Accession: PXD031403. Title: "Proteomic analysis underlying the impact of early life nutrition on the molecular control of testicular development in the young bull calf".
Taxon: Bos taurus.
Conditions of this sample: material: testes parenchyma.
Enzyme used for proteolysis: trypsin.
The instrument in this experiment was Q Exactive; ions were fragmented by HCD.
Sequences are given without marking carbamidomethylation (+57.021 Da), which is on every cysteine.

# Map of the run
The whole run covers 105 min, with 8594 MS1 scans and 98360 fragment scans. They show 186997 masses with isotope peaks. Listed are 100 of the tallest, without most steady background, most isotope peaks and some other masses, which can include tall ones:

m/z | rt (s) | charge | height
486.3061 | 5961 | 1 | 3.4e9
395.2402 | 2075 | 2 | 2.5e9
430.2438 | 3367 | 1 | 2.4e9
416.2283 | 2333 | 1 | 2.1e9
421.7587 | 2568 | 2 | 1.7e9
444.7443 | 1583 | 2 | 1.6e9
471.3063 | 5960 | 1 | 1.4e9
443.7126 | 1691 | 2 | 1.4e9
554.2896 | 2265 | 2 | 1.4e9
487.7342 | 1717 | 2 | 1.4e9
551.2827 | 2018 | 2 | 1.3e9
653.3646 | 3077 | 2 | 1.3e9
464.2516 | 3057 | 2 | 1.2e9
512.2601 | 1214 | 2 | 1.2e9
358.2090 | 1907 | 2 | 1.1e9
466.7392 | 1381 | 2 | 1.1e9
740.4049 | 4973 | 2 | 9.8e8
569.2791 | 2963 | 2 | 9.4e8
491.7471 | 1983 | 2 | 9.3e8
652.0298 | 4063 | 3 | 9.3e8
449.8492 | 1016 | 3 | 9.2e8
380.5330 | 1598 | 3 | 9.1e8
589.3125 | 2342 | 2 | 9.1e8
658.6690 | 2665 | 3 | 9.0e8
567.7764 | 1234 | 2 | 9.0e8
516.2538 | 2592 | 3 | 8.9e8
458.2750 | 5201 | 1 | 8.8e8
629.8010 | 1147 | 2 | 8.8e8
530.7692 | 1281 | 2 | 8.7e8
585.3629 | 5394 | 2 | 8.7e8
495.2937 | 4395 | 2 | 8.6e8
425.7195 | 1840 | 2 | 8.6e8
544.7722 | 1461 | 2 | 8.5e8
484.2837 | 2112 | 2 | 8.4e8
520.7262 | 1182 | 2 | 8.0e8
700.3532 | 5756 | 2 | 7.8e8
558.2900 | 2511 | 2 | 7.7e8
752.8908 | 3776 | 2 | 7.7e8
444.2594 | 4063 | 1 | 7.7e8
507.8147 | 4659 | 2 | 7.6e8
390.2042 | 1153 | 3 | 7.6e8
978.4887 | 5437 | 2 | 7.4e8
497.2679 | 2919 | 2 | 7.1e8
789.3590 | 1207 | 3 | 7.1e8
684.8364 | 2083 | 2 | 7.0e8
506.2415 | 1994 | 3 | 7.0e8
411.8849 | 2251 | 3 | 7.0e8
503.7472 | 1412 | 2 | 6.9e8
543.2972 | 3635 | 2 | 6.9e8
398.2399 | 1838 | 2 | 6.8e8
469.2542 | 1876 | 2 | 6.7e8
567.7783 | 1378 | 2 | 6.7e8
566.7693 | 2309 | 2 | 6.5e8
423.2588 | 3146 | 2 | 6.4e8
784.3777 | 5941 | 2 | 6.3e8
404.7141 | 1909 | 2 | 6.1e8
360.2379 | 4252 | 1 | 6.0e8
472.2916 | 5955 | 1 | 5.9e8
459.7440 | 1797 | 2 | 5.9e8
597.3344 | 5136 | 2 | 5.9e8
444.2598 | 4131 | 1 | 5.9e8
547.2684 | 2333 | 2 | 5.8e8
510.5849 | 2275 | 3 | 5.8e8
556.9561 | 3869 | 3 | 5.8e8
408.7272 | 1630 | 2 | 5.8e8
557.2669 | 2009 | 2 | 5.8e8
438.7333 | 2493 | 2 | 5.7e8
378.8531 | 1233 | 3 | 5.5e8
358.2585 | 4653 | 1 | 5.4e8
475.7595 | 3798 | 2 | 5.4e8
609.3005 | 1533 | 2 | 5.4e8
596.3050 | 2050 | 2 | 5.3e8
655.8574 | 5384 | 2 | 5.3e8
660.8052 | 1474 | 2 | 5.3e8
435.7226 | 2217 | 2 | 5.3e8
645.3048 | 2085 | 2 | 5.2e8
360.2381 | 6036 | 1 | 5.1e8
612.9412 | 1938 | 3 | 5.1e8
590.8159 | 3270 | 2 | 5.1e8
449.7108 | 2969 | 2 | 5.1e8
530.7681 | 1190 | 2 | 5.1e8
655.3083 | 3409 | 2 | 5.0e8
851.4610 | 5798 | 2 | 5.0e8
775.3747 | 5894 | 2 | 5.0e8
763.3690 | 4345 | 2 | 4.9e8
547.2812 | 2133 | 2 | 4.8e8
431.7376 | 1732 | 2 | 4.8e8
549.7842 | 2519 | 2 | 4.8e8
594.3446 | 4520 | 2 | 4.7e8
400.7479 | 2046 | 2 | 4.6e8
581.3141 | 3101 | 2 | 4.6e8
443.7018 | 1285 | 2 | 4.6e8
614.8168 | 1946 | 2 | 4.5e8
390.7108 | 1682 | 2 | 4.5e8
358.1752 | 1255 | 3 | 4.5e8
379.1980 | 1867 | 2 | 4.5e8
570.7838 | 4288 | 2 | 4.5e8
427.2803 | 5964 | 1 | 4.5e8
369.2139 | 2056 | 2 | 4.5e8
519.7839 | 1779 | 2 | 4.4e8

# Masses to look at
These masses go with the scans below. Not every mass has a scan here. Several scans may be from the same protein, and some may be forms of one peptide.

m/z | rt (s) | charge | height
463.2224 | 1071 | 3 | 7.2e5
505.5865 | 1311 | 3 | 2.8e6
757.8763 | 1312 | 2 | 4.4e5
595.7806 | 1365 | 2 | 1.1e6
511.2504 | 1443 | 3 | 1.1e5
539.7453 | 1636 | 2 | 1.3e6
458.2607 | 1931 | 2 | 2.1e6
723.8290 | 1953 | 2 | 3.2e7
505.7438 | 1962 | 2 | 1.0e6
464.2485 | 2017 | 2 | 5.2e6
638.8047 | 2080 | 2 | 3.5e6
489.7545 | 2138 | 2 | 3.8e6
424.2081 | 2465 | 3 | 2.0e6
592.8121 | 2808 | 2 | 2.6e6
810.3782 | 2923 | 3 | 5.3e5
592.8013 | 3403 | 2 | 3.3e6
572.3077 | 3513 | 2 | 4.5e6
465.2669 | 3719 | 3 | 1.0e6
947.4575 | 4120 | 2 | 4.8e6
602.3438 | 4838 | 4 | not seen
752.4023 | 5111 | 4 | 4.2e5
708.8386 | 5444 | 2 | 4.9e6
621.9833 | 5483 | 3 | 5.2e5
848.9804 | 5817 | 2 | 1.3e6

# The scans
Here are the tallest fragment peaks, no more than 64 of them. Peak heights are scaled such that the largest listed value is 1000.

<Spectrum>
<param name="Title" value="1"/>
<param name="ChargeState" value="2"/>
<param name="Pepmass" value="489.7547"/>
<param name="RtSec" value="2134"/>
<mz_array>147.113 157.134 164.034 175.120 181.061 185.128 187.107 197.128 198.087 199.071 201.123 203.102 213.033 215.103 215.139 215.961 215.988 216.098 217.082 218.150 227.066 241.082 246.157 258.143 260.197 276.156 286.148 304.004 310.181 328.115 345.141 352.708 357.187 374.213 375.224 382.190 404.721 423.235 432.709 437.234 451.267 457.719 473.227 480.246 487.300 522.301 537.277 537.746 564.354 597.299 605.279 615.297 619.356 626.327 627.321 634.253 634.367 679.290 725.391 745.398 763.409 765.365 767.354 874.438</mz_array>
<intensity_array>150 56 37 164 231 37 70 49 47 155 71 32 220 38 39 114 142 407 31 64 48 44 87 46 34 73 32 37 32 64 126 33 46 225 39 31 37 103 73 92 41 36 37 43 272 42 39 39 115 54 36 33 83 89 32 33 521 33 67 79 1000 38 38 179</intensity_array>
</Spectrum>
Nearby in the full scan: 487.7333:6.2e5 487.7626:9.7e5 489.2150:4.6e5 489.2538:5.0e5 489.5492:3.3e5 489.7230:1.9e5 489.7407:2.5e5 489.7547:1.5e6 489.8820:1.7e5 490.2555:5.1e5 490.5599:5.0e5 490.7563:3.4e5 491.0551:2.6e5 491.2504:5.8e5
Annotated peaks: {"763.409": "y_6", "634.367": "y_5", "216.098": "b_2", "487.300": "y_4", "374.213": "y_3", "874.438": "y_7-NH3", "175.120": "y_1", "199.071": "b_2-NH3", "345.141": "b_3", "437.234": "y_7-H2O++", "246.157": "y_2", "745.398": "y_6-H2O", "328.115": "b_3-NH3", "198.087": "b_2-H2O", "357.187": "y_3-NH3"}
Likeliest peptide: SQEFLQAR (firm, 99%)

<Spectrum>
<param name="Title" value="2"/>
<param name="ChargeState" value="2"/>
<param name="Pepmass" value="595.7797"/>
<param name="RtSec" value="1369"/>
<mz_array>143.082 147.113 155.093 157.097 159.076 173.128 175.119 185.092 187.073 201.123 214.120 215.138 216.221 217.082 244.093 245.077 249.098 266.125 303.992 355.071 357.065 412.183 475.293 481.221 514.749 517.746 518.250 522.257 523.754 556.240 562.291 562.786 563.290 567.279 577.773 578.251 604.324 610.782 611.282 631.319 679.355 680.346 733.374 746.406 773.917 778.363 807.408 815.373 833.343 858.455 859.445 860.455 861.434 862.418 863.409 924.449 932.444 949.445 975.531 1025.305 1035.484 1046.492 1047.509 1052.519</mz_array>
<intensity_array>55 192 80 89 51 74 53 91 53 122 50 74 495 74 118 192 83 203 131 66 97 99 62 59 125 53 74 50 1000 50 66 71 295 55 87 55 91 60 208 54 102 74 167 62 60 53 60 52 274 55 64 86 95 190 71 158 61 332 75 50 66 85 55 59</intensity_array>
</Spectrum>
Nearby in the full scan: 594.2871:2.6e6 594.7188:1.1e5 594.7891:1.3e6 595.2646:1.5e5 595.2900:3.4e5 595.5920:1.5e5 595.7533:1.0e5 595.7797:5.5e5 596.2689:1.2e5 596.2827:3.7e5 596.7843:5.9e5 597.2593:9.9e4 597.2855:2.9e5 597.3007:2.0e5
Annotated peaks: {"523.754": "y_10++", "949.445": "y_9", "147.113": "y_1", "862.418": "y_8", "733.374": "y_7", "514.749": "y_10-H2O++", "604.324": "y_6", "1046.492": "y_10", "475.293": "y_5", "567.279": "y_11++", "214.120": "a_3"}
Likeliest peptide: GSPSEEEGASLK (firm, 99%)

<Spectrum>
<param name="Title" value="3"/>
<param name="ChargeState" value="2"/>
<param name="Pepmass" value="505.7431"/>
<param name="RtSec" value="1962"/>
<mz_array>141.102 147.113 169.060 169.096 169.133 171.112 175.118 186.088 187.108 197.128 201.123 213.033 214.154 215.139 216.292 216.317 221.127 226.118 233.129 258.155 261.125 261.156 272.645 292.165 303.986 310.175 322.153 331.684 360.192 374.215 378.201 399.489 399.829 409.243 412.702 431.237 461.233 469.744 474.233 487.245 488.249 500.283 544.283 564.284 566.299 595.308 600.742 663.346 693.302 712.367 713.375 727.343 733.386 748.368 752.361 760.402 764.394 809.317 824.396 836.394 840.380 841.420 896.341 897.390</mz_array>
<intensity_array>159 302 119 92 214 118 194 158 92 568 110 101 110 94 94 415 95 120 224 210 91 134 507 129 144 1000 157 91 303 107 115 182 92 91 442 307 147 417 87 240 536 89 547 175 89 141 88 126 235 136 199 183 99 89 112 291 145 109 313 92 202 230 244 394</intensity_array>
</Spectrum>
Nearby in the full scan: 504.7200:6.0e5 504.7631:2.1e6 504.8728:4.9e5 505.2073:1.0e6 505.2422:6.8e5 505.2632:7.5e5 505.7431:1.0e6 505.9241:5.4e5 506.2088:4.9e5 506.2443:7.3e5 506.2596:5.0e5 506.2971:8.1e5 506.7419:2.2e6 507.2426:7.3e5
Annotated peaks: {"897.390": "y_8", "147.113": "y_1", "693.302": "y_6", "840.380": "y_7", "261.156": "y_2", "171.112": "b_2"}
Likeliest peptide: LGFSETDNK (good, 90%)

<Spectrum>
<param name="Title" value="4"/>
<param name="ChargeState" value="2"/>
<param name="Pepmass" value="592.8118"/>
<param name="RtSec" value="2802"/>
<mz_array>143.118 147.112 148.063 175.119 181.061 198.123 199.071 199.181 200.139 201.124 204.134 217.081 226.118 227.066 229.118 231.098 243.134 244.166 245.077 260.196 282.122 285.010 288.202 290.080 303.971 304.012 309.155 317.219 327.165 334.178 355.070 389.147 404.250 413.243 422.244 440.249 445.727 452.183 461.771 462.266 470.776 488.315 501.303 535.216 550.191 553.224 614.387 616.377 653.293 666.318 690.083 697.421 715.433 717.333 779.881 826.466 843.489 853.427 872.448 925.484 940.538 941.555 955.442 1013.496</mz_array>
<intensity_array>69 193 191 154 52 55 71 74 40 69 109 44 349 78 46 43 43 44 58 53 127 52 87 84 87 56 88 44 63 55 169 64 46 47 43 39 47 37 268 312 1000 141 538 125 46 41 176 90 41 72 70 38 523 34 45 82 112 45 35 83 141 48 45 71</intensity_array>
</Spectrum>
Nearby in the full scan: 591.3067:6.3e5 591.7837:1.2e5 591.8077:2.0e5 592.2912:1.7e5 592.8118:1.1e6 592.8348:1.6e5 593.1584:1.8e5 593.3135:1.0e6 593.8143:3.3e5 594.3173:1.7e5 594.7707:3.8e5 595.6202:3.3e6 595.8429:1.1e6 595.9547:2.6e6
Annotated peaks: {"470.776": "y_9++", "501.303": "y_5", "715.433": "y_7", "226.118": "PQ internal", "462.266": "y_9-NH3++", "461.771": "y_9-H2O++", "147.112": "y_1", "614.387": "y_6", "940.538": "y_9", "843.489": "y_8", "204.134": "y_2", "309.155": "PQT-H2O internal", "826.466": "y_8-NH3", "227.066": "b_2-H2O", "201.124": "SL internal", "327.165": "PQT internal", "245.077": "b_2", "198.123": "PQ-CO internal", "413.243": "y_8-H2O++", "404.250": "y_4", "317.219": "y_3", "217.081": "a_2", "553.224": "b_5-H2O", "440.249": "PQTL internal", "697.421": "y_7-H2O"}
Likeliest peptide: EDPQTLPSLGK (firm, 99%)

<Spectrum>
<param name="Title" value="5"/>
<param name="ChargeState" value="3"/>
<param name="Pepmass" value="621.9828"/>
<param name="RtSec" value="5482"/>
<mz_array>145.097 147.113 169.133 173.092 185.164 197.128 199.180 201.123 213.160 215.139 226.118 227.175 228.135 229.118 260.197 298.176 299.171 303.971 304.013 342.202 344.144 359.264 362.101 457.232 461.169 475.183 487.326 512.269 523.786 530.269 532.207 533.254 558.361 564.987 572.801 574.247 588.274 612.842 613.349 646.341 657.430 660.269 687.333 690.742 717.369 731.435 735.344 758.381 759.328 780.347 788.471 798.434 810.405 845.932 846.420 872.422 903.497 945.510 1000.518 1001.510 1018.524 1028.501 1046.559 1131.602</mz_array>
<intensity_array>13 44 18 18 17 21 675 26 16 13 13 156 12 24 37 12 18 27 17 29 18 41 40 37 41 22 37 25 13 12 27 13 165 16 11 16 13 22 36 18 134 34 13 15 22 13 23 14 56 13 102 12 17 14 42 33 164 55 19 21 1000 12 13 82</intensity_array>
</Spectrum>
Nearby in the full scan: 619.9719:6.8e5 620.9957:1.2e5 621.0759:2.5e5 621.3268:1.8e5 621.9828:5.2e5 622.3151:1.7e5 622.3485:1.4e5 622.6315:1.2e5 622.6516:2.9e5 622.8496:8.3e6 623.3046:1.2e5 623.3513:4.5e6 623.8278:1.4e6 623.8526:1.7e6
Annotated peaks: {"1018.524": "b_9", "147.113": "y_1", "846.420": "y_7", "735.344": "b_6", "717.369": "y_6", "1001.510": "b_9-NH3", "1000.518": "b_9-H2O", "646.341": "y_5", "758.381": "y_13-NH3++", "533.254": "y_4"}
Likeliest peptide: TTEQFQLAVEALEQEK (good, 90%)
Probably co-isolated: LIDDMVAQVLK, 2+, precursor 622.85. Ions: b_2 227.175, y_2 260.197, b_3 342.202, y_3 359.264, b_4 457.232, y_4 487.326, y_5 558.361, b_5 588.274, y_6 657.430, b_6 687.333, y_7 788.471, y_8 903.497, y_10 1131.602

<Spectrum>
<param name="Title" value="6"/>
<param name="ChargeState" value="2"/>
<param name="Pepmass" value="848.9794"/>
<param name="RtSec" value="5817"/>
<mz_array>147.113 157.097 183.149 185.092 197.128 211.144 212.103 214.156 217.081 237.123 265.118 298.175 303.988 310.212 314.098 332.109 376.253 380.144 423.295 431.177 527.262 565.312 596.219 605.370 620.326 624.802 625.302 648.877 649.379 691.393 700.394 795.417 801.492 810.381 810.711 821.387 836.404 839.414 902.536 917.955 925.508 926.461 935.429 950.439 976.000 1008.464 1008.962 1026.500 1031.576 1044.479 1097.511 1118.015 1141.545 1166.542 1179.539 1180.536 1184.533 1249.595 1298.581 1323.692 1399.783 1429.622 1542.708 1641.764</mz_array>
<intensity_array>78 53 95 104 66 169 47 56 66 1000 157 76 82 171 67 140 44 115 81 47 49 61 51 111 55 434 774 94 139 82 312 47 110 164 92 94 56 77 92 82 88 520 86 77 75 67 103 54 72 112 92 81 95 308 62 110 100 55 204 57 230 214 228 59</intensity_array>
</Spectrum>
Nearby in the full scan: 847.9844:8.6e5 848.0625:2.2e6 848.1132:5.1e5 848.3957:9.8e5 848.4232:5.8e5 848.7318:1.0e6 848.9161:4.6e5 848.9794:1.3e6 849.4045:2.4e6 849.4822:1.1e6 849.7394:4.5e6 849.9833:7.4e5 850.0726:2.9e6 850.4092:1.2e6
Annotated peaks: {"700.394": "y_13++", "1399.783": "y_13", "605.370": "y_5", "801.492": "y_7", "185.092": "b_2", "902.536": "y_8", "691.393": "y_13-H2O++", "147.113": "y_1", "298.175": "b_3", "1031.576": "y_9", "157.097": "a_2", "795.417": "b_8"}
Likeliest peptide: SPLPGTLETPVPTFLK (good, 85%) or something unlisted (speculative, 15%)

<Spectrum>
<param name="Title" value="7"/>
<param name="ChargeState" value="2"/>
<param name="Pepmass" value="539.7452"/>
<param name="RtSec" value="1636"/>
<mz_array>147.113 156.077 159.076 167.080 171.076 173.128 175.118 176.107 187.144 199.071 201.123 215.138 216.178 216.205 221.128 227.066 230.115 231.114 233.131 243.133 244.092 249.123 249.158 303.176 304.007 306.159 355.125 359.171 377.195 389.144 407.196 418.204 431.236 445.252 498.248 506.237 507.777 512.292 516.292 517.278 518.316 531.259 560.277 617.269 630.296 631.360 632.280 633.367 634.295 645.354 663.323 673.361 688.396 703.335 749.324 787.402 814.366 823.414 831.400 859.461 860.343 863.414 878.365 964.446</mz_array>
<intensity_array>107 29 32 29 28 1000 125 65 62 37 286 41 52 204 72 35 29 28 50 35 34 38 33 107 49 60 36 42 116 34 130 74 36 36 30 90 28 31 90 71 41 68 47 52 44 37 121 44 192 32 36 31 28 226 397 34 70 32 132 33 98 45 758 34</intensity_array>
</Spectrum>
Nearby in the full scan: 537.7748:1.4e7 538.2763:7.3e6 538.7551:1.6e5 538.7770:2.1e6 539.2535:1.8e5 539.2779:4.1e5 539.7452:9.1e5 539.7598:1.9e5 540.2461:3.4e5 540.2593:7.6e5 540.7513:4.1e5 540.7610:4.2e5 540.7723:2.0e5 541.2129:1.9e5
Annotated peaks: {"173.128": "a_2", "878.365": "y_7", "749.324": "y_6", "201.123": "b_2", "634.295": "y_5", "175.118": "y_1", "377.195": "y_3", "506.237": "y_4", "306.159": "y_2", "617.269": "y_5-NH3", "215.138": "LE-CO internal", "243.133": "LE internal", "244.092": "DQ internal"}
Likeliest peptide: SLEDQEAMR (firm, 99%)

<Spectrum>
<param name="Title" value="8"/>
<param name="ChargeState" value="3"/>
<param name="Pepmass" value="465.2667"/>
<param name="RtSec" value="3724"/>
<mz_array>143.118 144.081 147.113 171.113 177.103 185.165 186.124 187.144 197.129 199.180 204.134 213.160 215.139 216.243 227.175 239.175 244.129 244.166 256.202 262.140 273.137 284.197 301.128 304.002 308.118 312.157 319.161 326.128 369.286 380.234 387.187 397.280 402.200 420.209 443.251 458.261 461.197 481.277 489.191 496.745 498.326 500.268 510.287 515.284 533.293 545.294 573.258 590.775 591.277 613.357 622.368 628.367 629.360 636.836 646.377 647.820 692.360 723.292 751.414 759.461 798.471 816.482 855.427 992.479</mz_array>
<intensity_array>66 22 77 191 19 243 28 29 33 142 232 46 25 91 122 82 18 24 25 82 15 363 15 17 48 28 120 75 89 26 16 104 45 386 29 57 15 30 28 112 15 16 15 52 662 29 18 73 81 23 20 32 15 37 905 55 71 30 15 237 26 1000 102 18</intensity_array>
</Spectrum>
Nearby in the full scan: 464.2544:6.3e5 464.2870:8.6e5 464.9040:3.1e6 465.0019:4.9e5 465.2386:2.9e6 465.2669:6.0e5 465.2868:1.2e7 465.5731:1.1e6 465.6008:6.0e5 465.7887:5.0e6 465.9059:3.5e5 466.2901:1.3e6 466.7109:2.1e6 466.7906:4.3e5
Annotated peaks: {"185.165": "a_2", "147.113": "y_1", "213.160": "b_2", "481.277": "y_9++", "244.166": "y_2", "622.368": "y_6", "751.414": "y_7"}
Likeliest peptide: VLYGPLEGHLAPK (fair, 75%) or something unlisted (speculative, 25%)

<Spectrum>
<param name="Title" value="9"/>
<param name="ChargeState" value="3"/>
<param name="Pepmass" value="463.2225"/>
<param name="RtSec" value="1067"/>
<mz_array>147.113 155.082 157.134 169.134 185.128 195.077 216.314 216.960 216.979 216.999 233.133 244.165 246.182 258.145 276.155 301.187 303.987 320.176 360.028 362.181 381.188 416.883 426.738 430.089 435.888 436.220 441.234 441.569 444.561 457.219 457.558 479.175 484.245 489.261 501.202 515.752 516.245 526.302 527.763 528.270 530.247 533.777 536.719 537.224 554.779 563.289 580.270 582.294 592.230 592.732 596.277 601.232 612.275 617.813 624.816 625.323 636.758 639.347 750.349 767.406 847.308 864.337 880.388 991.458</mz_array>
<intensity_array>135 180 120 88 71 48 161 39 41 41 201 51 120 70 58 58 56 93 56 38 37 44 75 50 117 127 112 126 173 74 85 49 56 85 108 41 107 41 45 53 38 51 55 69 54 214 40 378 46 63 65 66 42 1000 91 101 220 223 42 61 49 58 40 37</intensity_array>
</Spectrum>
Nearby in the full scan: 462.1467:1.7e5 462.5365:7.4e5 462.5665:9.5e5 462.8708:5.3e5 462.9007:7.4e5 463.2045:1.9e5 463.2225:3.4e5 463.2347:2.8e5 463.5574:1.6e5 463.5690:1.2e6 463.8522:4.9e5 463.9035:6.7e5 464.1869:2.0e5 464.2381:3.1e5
Annotated peaks: {"147.113": "y_1", "516.245": "y_8++", "457.558": "precursor-H2O+++ 13C", "457.219": "precursor-H2O+++", "258.145": "y_2-H2O", "276.155": "y_2", "484.245": "y_8-CH4SO++", "612.275": "b_10-H2O++"}
Likeliest peptide: QEVM(ox)RPPEEEK (good, 90%)

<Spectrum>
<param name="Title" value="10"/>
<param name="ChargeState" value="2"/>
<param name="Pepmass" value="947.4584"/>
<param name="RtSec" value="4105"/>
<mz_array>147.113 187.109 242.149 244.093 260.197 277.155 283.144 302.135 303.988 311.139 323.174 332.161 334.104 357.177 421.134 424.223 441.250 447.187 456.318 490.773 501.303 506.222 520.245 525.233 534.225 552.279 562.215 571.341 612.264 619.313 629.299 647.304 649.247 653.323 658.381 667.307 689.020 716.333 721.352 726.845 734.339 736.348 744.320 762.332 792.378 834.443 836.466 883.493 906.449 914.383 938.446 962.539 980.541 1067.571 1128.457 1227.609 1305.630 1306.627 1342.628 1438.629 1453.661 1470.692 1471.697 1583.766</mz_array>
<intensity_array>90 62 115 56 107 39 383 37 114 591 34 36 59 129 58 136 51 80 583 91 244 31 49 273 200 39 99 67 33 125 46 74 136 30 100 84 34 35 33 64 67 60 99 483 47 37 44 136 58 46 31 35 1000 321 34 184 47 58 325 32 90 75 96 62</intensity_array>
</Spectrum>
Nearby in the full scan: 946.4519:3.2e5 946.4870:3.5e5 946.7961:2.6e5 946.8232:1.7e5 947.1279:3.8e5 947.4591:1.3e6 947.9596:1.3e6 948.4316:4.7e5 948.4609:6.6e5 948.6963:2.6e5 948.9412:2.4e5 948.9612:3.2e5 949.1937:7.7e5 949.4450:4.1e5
Annotated peaks: {"980.541": "y_9", "311.139": "b_2", "456.318": "y_4", "283.144": "a_2", "1342.628": "y_12", "1067.571": "y_10", "525.233": "PPQSD internal", "1227.609": "y_11", "424.223": "b_3", "883.493": "y_8", "357.177": "LQD internal", "242.149": "LQ internal", "260.197": "y_2", "658.381": "y_6", "1471.697": "y_13 13C", "490.773": "y_9++", "147.113": "y_1", "1453.661": "y_13-NH3", "667.307": "b_5", "1470.692": "y_13", "571.341": "y_5", "726.845": "y_13-H2O++", "1583.766": "y_14", "244.093": "QD internal", "792.378": "y_14++", "914.383": "b_7", "552.279": "b_4", "277.155": "YL internal", "962.539": "y_9-H2O", "323.174": "PPQ internal", "938.446": "precursor-H2O++"}
Likeliest peptide: FYLQDCSPPQSDPVLK (firm, 99%)

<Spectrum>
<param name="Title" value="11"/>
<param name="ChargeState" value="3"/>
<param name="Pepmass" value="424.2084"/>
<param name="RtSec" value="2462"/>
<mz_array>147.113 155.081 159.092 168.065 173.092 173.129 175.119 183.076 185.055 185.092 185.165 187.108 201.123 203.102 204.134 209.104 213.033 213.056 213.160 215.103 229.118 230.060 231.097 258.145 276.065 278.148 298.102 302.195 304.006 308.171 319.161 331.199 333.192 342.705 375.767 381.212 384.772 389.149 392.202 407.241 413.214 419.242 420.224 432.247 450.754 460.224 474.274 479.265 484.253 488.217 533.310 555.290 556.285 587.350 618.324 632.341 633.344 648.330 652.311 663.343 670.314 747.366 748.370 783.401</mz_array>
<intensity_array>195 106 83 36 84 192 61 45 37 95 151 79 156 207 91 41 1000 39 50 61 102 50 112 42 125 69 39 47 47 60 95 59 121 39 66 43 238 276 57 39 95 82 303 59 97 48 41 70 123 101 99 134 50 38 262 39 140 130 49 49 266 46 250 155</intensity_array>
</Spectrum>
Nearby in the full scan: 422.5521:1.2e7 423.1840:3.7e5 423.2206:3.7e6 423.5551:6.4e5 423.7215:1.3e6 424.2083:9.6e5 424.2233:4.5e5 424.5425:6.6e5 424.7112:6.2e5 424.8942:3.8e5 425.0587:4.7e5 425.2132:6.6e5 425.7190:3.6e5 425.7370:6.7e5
Annotated peaks: {"389.149": "b_3", "670.314": "y_6", "147.113": "y_1", "783.401": "y_7", "555.290": "y_5", "276.065": "b_2", "484.253": "y_4", "488.217": "b_4", "413.214": "y_3", "278.148": "y_5++", "392.202": "y_7++", "652.311": "y_6-H2O", "460.224": "a_4", "258.145": "y_2-H2O"}
Likeliest peptide: CDLVLDAAHEK (firm, 99%)
Probably co-isolated: TEWLDGK, 2+, precursor 424.71. Ions: y_2 204.134, b_2 231.097, y_3 319.161, y_4 432.247, y_5 618.324, y_6 747.366

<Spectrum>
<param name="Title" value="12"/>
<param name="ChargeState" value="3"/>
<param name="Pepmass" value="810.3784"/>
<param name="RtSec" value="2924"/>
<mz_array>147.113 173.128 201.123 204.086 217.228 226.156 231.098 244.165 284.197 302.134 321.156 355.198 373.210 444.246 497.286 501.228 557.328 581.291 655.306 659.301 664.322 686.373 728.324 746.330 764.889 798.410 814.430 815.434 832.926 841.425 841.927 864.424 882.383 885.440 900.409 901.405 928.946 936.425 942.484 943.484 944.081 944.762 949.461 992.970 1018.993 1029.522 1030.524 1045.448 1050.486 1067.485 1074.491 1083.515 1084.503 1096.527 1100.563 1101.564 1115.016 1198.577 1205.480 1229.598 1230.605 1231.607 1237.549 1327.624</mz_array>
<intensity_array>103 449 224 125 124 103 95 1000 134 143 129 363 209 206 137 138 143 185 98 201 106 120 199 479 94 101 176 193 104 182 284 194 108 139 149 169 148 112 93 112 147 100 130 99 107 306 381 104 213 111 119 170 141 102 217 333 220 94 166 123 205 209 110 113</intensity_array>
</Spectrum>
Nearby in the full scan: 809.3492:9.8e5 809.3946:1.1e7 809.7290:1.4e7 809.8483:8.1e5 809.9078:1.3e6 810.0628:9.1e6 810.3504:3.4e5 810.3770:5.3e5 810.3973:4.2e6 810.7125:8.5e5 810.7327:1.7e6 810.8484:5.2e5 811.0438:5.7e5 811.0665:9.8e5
Annotated peaks: {"173.128": "a_2", "201.123": "b_2", "1115.016": "y_18++", "1050.486": "y_17++", "864.424": "y_14++", "928.946": "y_15++", "885.440": "y_7", "992.970": "y_16++"}
Likeliest peptide: SLEDQEAM(ox)RPLEEENQEPLR (good, 90%)

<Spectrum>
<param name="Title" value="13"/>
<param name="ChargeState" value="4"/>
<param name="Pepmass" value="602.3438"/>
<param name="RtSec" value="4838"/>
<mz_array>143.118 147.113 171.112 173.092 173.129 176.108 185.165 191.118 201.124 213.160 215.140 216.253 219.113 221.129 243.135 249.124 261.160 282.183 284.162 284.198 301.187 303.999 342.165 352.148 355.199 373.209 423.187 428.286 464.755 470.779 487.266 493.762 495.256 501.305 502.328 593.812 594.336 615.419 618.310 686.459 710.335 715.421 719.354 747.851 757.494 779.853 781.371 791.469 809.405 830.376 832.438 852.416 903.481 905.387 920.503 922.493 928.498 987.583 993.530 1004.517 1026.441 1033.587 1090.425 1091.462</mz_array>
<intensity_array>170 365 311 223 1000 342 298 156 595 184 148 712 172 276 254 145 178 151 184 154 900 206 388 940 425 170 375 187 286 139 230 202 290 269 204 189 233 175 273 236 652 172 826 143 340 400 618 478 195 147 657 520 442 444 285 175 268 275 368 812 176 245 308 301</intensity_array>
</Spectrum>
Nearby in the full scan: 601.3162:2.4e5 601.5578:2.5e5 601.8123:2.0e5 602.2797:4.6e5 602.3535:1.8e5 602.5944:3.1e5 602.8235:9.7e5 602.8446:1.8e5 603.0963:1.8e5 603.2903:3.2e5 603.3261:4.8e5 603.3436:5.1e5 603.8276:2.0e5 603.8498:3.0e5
Against scan 4, the neutral mass is about 1221.74 Da heavier. Shared peaks include that scan's y_1, y_5, y_7 and y_9++.
Annotated peaks: {"993.530": "b_18-NH3++", "147.113": "y_1", "501.305": "y_5", "715.421": "y_7", "470.779": "y_9++"}
Likeliest peptide: ETLELLKPIGKEDPQTLPSLGK (tentative, 60%) or something unlisted (tentative, 40%)

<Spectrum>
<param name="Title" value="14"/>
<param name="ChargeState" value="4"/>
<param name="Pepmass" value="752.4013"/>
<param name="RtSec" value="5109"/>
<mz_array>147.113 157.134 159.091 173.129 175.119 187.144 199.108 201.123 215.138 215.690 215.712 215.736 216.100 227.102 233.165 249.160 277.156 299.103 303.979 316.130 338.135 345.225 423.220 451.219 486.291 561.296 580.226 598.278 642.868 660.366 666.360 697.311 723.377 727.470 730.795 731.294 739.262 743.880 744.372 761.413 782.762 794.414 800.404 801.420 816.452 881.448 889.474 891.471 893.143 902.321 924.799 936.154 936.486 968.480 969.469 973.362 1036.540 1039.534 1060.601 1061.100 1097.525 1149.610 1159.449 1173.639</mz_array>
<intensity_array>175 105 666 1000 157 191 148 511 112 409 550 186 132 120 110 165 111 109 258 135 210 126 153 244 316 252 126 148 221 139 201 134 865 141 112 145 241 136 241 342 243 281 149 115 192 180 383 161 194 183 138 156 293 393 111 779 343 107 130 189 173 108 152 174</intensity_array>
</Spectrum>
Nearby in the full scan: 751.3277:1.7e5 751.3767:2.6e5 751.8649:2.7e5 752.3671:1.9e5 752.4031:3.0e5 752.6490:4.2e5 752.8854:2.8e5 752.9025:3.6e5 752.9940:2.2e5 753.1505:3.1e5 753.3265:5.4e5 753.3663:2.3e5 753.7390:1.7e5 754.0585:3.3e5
Annotated peaks: {"173.129": "a_2", "201.123": "b_2", "486.291": "y_4", "936.486": "y_24+++ 13C", "782.762": "y_20+++", "893.143": "y_23+++", "816.452": "y_21+++", "1061.100": "y_18++ 13C", "147.113": "y_1", "1173.639": "y_20++", "1097.525": "b_10", "891.471": "y_15++", "936.154": "y_24+++", "727.470": "y_6", "1060.601": "y_18++"}
Likeliest peptide: SLETETPEPLKPTEEENLEILKPLEK (good, 90%)
Probably co-isolated: EPELFQTVSEGLR, 2+, precursor 752.89. Ions: y_1 175.119, b_2 227.102, y_3 345.225, y_5 561.296, y_6 660.366, y_7 761.413, y_8 889.474, y_9 1036.540

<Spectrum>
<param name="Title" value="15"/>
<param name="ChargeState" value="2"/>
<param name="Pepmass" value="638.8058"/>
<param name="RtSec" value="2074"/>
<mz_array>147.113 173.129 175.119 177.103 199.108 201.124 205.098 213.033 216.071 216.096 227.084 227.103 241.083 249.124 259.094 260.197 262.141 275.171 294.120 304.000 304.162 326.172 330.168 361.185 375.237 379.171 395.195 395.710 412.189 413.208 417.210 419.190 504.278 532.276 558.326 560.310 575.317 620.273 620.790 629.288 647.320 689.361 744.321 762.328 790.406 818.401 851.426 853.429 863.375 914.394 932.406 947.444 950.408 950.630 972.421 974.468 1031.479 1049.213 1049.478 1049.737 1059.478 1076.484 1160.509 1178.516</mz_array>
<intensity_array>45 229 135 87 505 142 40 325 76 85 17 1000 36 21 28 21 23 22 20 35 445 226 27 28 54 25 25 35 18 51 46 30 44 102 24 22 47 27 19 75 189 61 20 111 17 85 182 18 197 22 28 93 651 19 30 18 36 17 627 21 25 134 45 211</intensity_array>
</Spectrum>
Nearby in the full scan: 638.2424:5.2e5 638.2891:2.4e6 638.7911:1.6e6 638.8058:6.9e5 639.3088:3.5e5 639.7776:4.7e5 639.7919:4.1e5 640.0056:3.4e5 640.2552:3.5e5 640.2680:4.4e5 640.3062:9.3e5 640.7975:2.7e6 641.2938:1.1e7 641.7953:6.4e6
Annotated peaks: {"173.129": "a_2", "201.124": "b_2", "175.119": "y_1", "1076.484": "y_9", "947.444": "y_8", "818.401": "y_7", "689.361": "y_6", "375.237": "y_3", "575.317": "y_5", "504.278": "y_4", "330.168": "b_3"}
Likeliest peptide: SLEEENAESLR (firm, 99%)
Probably co-isolated: PEVSTDDLDER, 2+, precursor 638.29. Ions: b_2 227.103, y_2 304.162, b_3 326.172, y_3 419.190, y_4 532.276, y_6 762.328, y_7 863.375, y_8 950.408, b_9 972.421, y_9 1049.478, y_10 1178.516

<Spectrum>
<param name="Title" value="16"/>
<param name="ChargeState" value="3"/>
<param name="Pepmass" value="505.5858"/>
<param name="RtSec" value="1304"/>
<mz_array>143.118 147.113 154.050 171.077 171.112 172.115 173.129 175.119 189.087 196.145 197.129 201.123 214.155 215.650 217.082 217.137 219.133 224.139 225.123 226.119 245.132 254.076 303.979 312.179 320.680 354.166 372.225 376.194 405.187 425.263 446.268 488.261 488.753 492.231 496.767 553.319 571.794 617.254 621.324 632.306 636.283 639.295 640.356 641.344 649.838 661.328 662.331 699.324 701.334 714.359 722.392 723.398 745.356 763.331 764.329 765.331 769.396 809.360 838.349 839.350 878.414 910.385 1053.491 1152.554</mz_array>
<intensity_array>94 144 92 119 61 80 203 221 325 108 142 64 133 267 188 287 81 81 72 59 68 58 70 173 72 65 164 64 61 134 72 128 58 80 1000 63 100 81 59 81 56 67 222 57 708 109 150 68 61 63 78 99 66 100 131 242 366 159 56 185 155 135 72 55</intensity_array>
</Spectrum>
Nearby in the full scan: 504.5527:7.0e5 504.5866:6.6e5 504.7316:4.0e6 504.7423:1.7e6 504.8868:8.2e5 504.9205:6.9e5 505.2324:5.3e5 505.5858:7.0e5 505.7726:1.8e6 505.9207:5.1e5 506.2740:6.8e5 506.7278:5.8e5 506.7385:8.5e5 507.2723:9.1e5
Annotated peaks: {"649.838": "y_12++", "189.087": "a_2", "217.082": "b_2", "147.113": "y_1", "571.794": "y_10++", "714.359": "y_13++", "621.324": "y_11++"}
Likeliest peptide: SEGVERGPEQEAVK (good, 90%)
Probably co-isolated: QLESQLHR, 2+, precursor 505.77. Ions: y_1 175.119, y_2 312.179, y_3 425.263, y_4 553.319, y_5 640.356, y_6 769.396

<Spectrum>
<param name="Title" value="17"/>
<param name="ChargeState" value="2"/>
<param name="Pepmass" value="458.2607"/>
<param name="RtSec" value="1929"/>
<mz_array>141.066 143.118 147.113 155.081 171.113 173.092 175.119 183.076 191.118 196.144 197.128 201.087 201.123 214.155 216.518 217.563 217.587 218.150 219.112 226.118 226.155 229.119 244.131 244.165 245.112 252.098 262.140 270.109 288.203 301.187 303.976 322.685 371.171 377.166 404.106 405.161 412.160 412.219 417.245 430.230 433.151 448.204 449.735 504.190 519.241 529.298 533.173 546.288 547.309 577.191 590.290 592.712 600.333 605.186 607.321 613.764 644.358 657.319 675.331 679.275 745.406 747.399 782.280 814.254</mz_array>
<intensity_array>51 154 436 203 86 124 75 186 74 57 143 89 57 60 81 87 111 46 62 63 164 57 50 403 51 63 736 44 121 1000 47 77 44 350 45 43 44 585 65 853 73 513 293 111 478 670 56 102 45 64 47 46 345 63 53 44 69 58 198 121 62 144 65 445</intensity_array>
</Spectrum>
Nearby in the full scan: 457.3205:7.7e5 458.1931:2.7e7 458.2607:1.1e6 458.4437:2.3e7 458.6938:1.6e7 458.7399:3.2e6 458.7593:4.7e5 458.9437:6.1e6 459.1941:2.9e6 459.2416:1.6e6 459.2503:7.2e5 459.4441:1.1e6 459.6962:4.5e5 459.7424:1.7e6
Annotated peaks: {"529.298": "y_5-H2O", "147.113": "y_1", "244.165": "a_3", "143.118": "a_2", "171.113": "b_2", "322.685": "y_6++", "644.358": "y_6", "745.406": "y_7", "201.123": "y_2-NH3", "218.150": "y_2", "547.309": "y_5"}
Likeliest peptide: AVTPSLEAK (good, 95%)

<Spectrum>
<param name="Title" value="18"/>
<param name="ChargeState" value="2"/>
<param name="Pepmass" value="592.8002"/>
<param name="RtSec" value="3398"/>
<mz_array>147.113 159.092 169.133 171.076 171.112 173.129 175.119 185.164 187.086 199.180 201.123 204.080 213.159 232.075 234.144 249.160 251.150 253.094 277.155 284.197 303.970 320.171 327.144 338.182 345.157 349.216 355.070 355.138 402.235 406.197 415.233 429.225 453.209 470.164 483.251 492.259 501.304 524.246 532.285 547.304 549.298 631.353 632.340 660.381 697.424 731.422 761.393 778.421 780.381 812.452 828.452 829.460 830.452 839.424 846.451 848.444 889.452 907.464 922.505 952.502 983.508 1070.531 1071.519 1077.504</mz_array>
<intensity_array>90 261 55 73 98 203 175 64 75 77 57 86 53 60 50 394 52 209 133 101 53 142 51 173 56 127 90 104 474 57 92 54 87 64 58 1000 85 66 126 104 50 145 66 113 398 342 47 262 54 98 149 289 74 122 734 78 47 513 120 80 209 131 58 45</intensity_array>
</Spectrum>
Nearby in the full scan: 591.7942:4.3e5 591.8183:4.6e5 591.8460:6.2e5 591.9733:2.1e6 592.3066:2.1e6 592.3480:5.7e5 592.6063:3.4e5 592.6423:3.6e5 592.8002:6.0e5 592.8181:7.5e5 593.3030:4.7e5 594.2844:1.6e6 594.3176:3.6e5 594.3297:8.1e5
Annotated peaks: {"402.235": "y_4", "697.424": "y_7", "159.092": "imm(W)", "349.216": "y_7++", "355.138": "b_3-H2O", "812.452": "y_8", "147.113": "y_1", "501.304": "y_5", "470.164": "b_4-H2O", "345.157": "a_3", "234.144": "y_2"}
Likeliest peptide: EGWDPVVPASK (firm, 99%)

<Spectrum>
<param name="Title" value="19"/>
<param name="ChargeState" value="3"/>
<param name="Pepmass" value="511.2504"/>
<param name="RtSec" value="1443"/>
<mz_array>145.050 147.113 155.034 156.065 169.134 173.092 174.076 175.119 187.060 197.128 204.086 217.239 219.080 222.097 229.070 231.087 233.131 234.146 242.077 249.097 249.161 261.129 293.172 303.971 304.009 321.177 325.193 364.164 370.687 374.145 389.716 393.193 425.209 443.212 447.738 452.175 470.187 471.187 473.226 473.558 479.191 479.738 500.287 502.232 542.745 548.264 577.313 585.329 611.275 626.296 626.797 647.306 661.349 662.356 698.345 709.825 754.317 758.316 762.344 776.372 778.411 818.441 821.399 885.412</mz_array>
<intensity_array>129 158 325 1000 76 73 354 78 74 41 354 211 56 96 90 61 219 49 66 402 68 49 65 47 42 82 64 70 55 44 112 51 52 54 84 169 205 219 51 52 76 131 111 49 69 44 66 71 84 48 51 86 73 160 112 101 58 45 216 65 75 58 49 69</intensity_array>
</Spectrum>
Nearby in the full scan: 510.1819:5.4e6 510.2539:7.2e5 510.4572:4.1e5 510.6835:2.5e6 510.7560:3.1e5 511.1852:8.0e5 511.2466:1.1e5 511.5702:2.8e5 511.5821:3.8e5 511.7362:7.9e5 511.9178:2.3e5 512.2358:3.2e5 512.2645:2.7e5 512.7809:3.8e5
Annotated peaks: {"147.113": "y_1", "389.716": "b_6++", "709.825": "y_11++", "479.191": "y_4", "778.411": "b_6", "364.164": "y_3", "325.193": "b_5++", "754.317": "y_6"}
Likeliest peptide: ILRHEEFQDGCK (good, 90%)

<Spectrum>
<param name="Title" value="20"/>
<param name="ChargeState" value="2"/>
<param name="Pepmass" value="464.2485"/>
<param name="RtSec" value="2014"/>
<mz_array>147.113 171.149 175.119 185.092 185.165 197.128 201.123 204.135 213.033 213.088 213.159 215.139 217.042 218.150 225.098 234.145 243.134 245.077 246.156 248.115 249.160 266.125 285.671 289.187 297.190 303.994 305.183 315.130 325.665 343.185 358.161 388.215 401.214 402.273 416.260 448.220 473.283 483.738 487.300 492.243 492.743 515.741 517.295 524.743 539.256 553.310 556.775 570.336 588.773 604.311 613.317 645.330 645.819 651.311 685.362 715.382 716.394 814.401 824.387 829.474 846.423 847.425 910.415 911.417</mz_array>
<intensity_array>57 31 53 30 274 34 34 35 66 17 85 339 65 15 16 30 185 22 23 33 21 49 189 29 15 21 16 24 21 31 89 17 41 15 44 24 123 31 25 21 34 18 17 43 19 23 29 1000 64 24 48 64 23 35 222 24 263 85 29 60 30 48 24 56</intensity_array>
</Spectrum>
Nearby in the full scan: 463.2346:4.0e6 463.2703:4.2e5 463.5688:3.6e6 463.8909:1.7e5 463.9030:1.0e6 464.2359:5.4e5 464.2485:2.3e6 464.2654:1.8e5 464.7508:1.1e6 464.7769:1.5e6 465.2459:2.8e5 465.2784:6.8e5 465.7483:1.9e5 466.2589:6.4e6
Annotated peaks: {"570.336": "y_6", "215.139": "a_2", "685.362": "y_7", "285.671": "y_6++", "243.134": "b_2", "473.283": "y_5", "358.161": "b_3", "814.401": "y_8", "175.119": "y_1", "416.260": "y_4", "343.185": "y_7++", "185.092": "DP-CO internal", "553.310": "y_6-NH3", "246.156": "y_2", "245.077": "ED internal", "213.088": "DP internal"}
Likeliest peptide: LEDPGGLAR (firm, 99%)
Probably co-isolated: VLAQDIAAK, 2+, precursor 464.78. Ions: y_1 147.113, b_2 213.159, y_2 218.150, y_3 289.187, y_4 402.273, y_5 517.295, y_7 716.394, y_8 829.474

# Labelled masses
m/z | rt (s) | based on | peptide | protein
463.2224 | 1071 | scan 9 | QEVM(ox)RPPEEEK | NES
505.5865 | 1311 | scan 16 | SEGVERGPEQEAVK | NES
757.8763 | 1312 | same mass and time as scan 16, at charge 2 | SEGVERGPEQEAVK | NES
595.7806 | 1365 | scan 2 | GSPSEEEGASLK | NES
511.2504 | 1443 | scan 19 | ILRHEEFQDGCK | GLOD4
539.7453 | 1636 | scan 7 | SLEDQEAMR | NES
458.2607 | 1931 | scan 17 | AVTPSLEAK | ATXN2
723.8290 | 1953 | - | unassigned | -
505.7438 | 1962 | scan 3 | LGFSETDNK | RALGAPA2
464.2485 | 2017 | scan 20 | LEDPGGLAR | NES
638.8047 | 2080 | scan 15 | SLEEENAESLR | NES
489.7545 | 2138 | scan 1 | SQEFLQAR | NES
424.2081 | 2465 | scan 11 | CDLVLDAAHEK | ATXN2
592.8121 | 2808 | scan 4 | EDPQTLPSLGK | NES
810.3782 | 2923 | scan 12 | SLEDQEAM(ox)RPLEEENQEPLR | NES
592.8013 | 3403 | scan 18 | EGWDPVVPASK | NES
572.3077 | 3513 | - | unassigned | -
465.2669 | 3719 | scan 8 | VLYGPLEGHLAPK (uncertain) | RALGAPA2, if the peptide is right
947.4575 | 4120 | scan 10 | FYLQDCSPPQSDPVLK | GLOD4
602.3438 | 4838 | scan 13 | ETLELLKPIGKEDPQTLPSLGK (uncertain) | NES, if the peptide is right
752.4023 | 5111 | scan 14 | SLETETPEPLKPTEEENLEILKPLEK | NES
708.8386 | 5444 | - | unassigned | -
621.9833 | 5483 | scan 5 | TTEQFQLAVEALEQEK | NES
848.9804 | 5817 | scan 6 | SPLPGTLETPVPTFLK | NES

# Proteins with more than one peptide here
- Scans 1, 2, 4, 5, 6, 7, 9, 12, 14, 15, 16, 18 and 20: 13 peptides of Nestin (NES, A0AAA9SDR8). These scans cover residues 256-271, 358-381, 630-640, 669-679, 821-840, 929-939, 1008-1033, 1264-1286, 1502-1512 and 1743-1754 of its 1787 residues. Scan 13 may belong here too.
- Scans 10 and 19: 2 peptides of Glyoxalase domain-containing protein 4 (GLOD4, A0AAF6DM94). These scans cover residues 31-42 and 125-140 of its 339 residues.
- Scans 11 and 17: 2 peptides of Ataxin 2 (ATXN2, E1BE88). These scans cover residues 283-293 and 733-741 of its 1308 residues.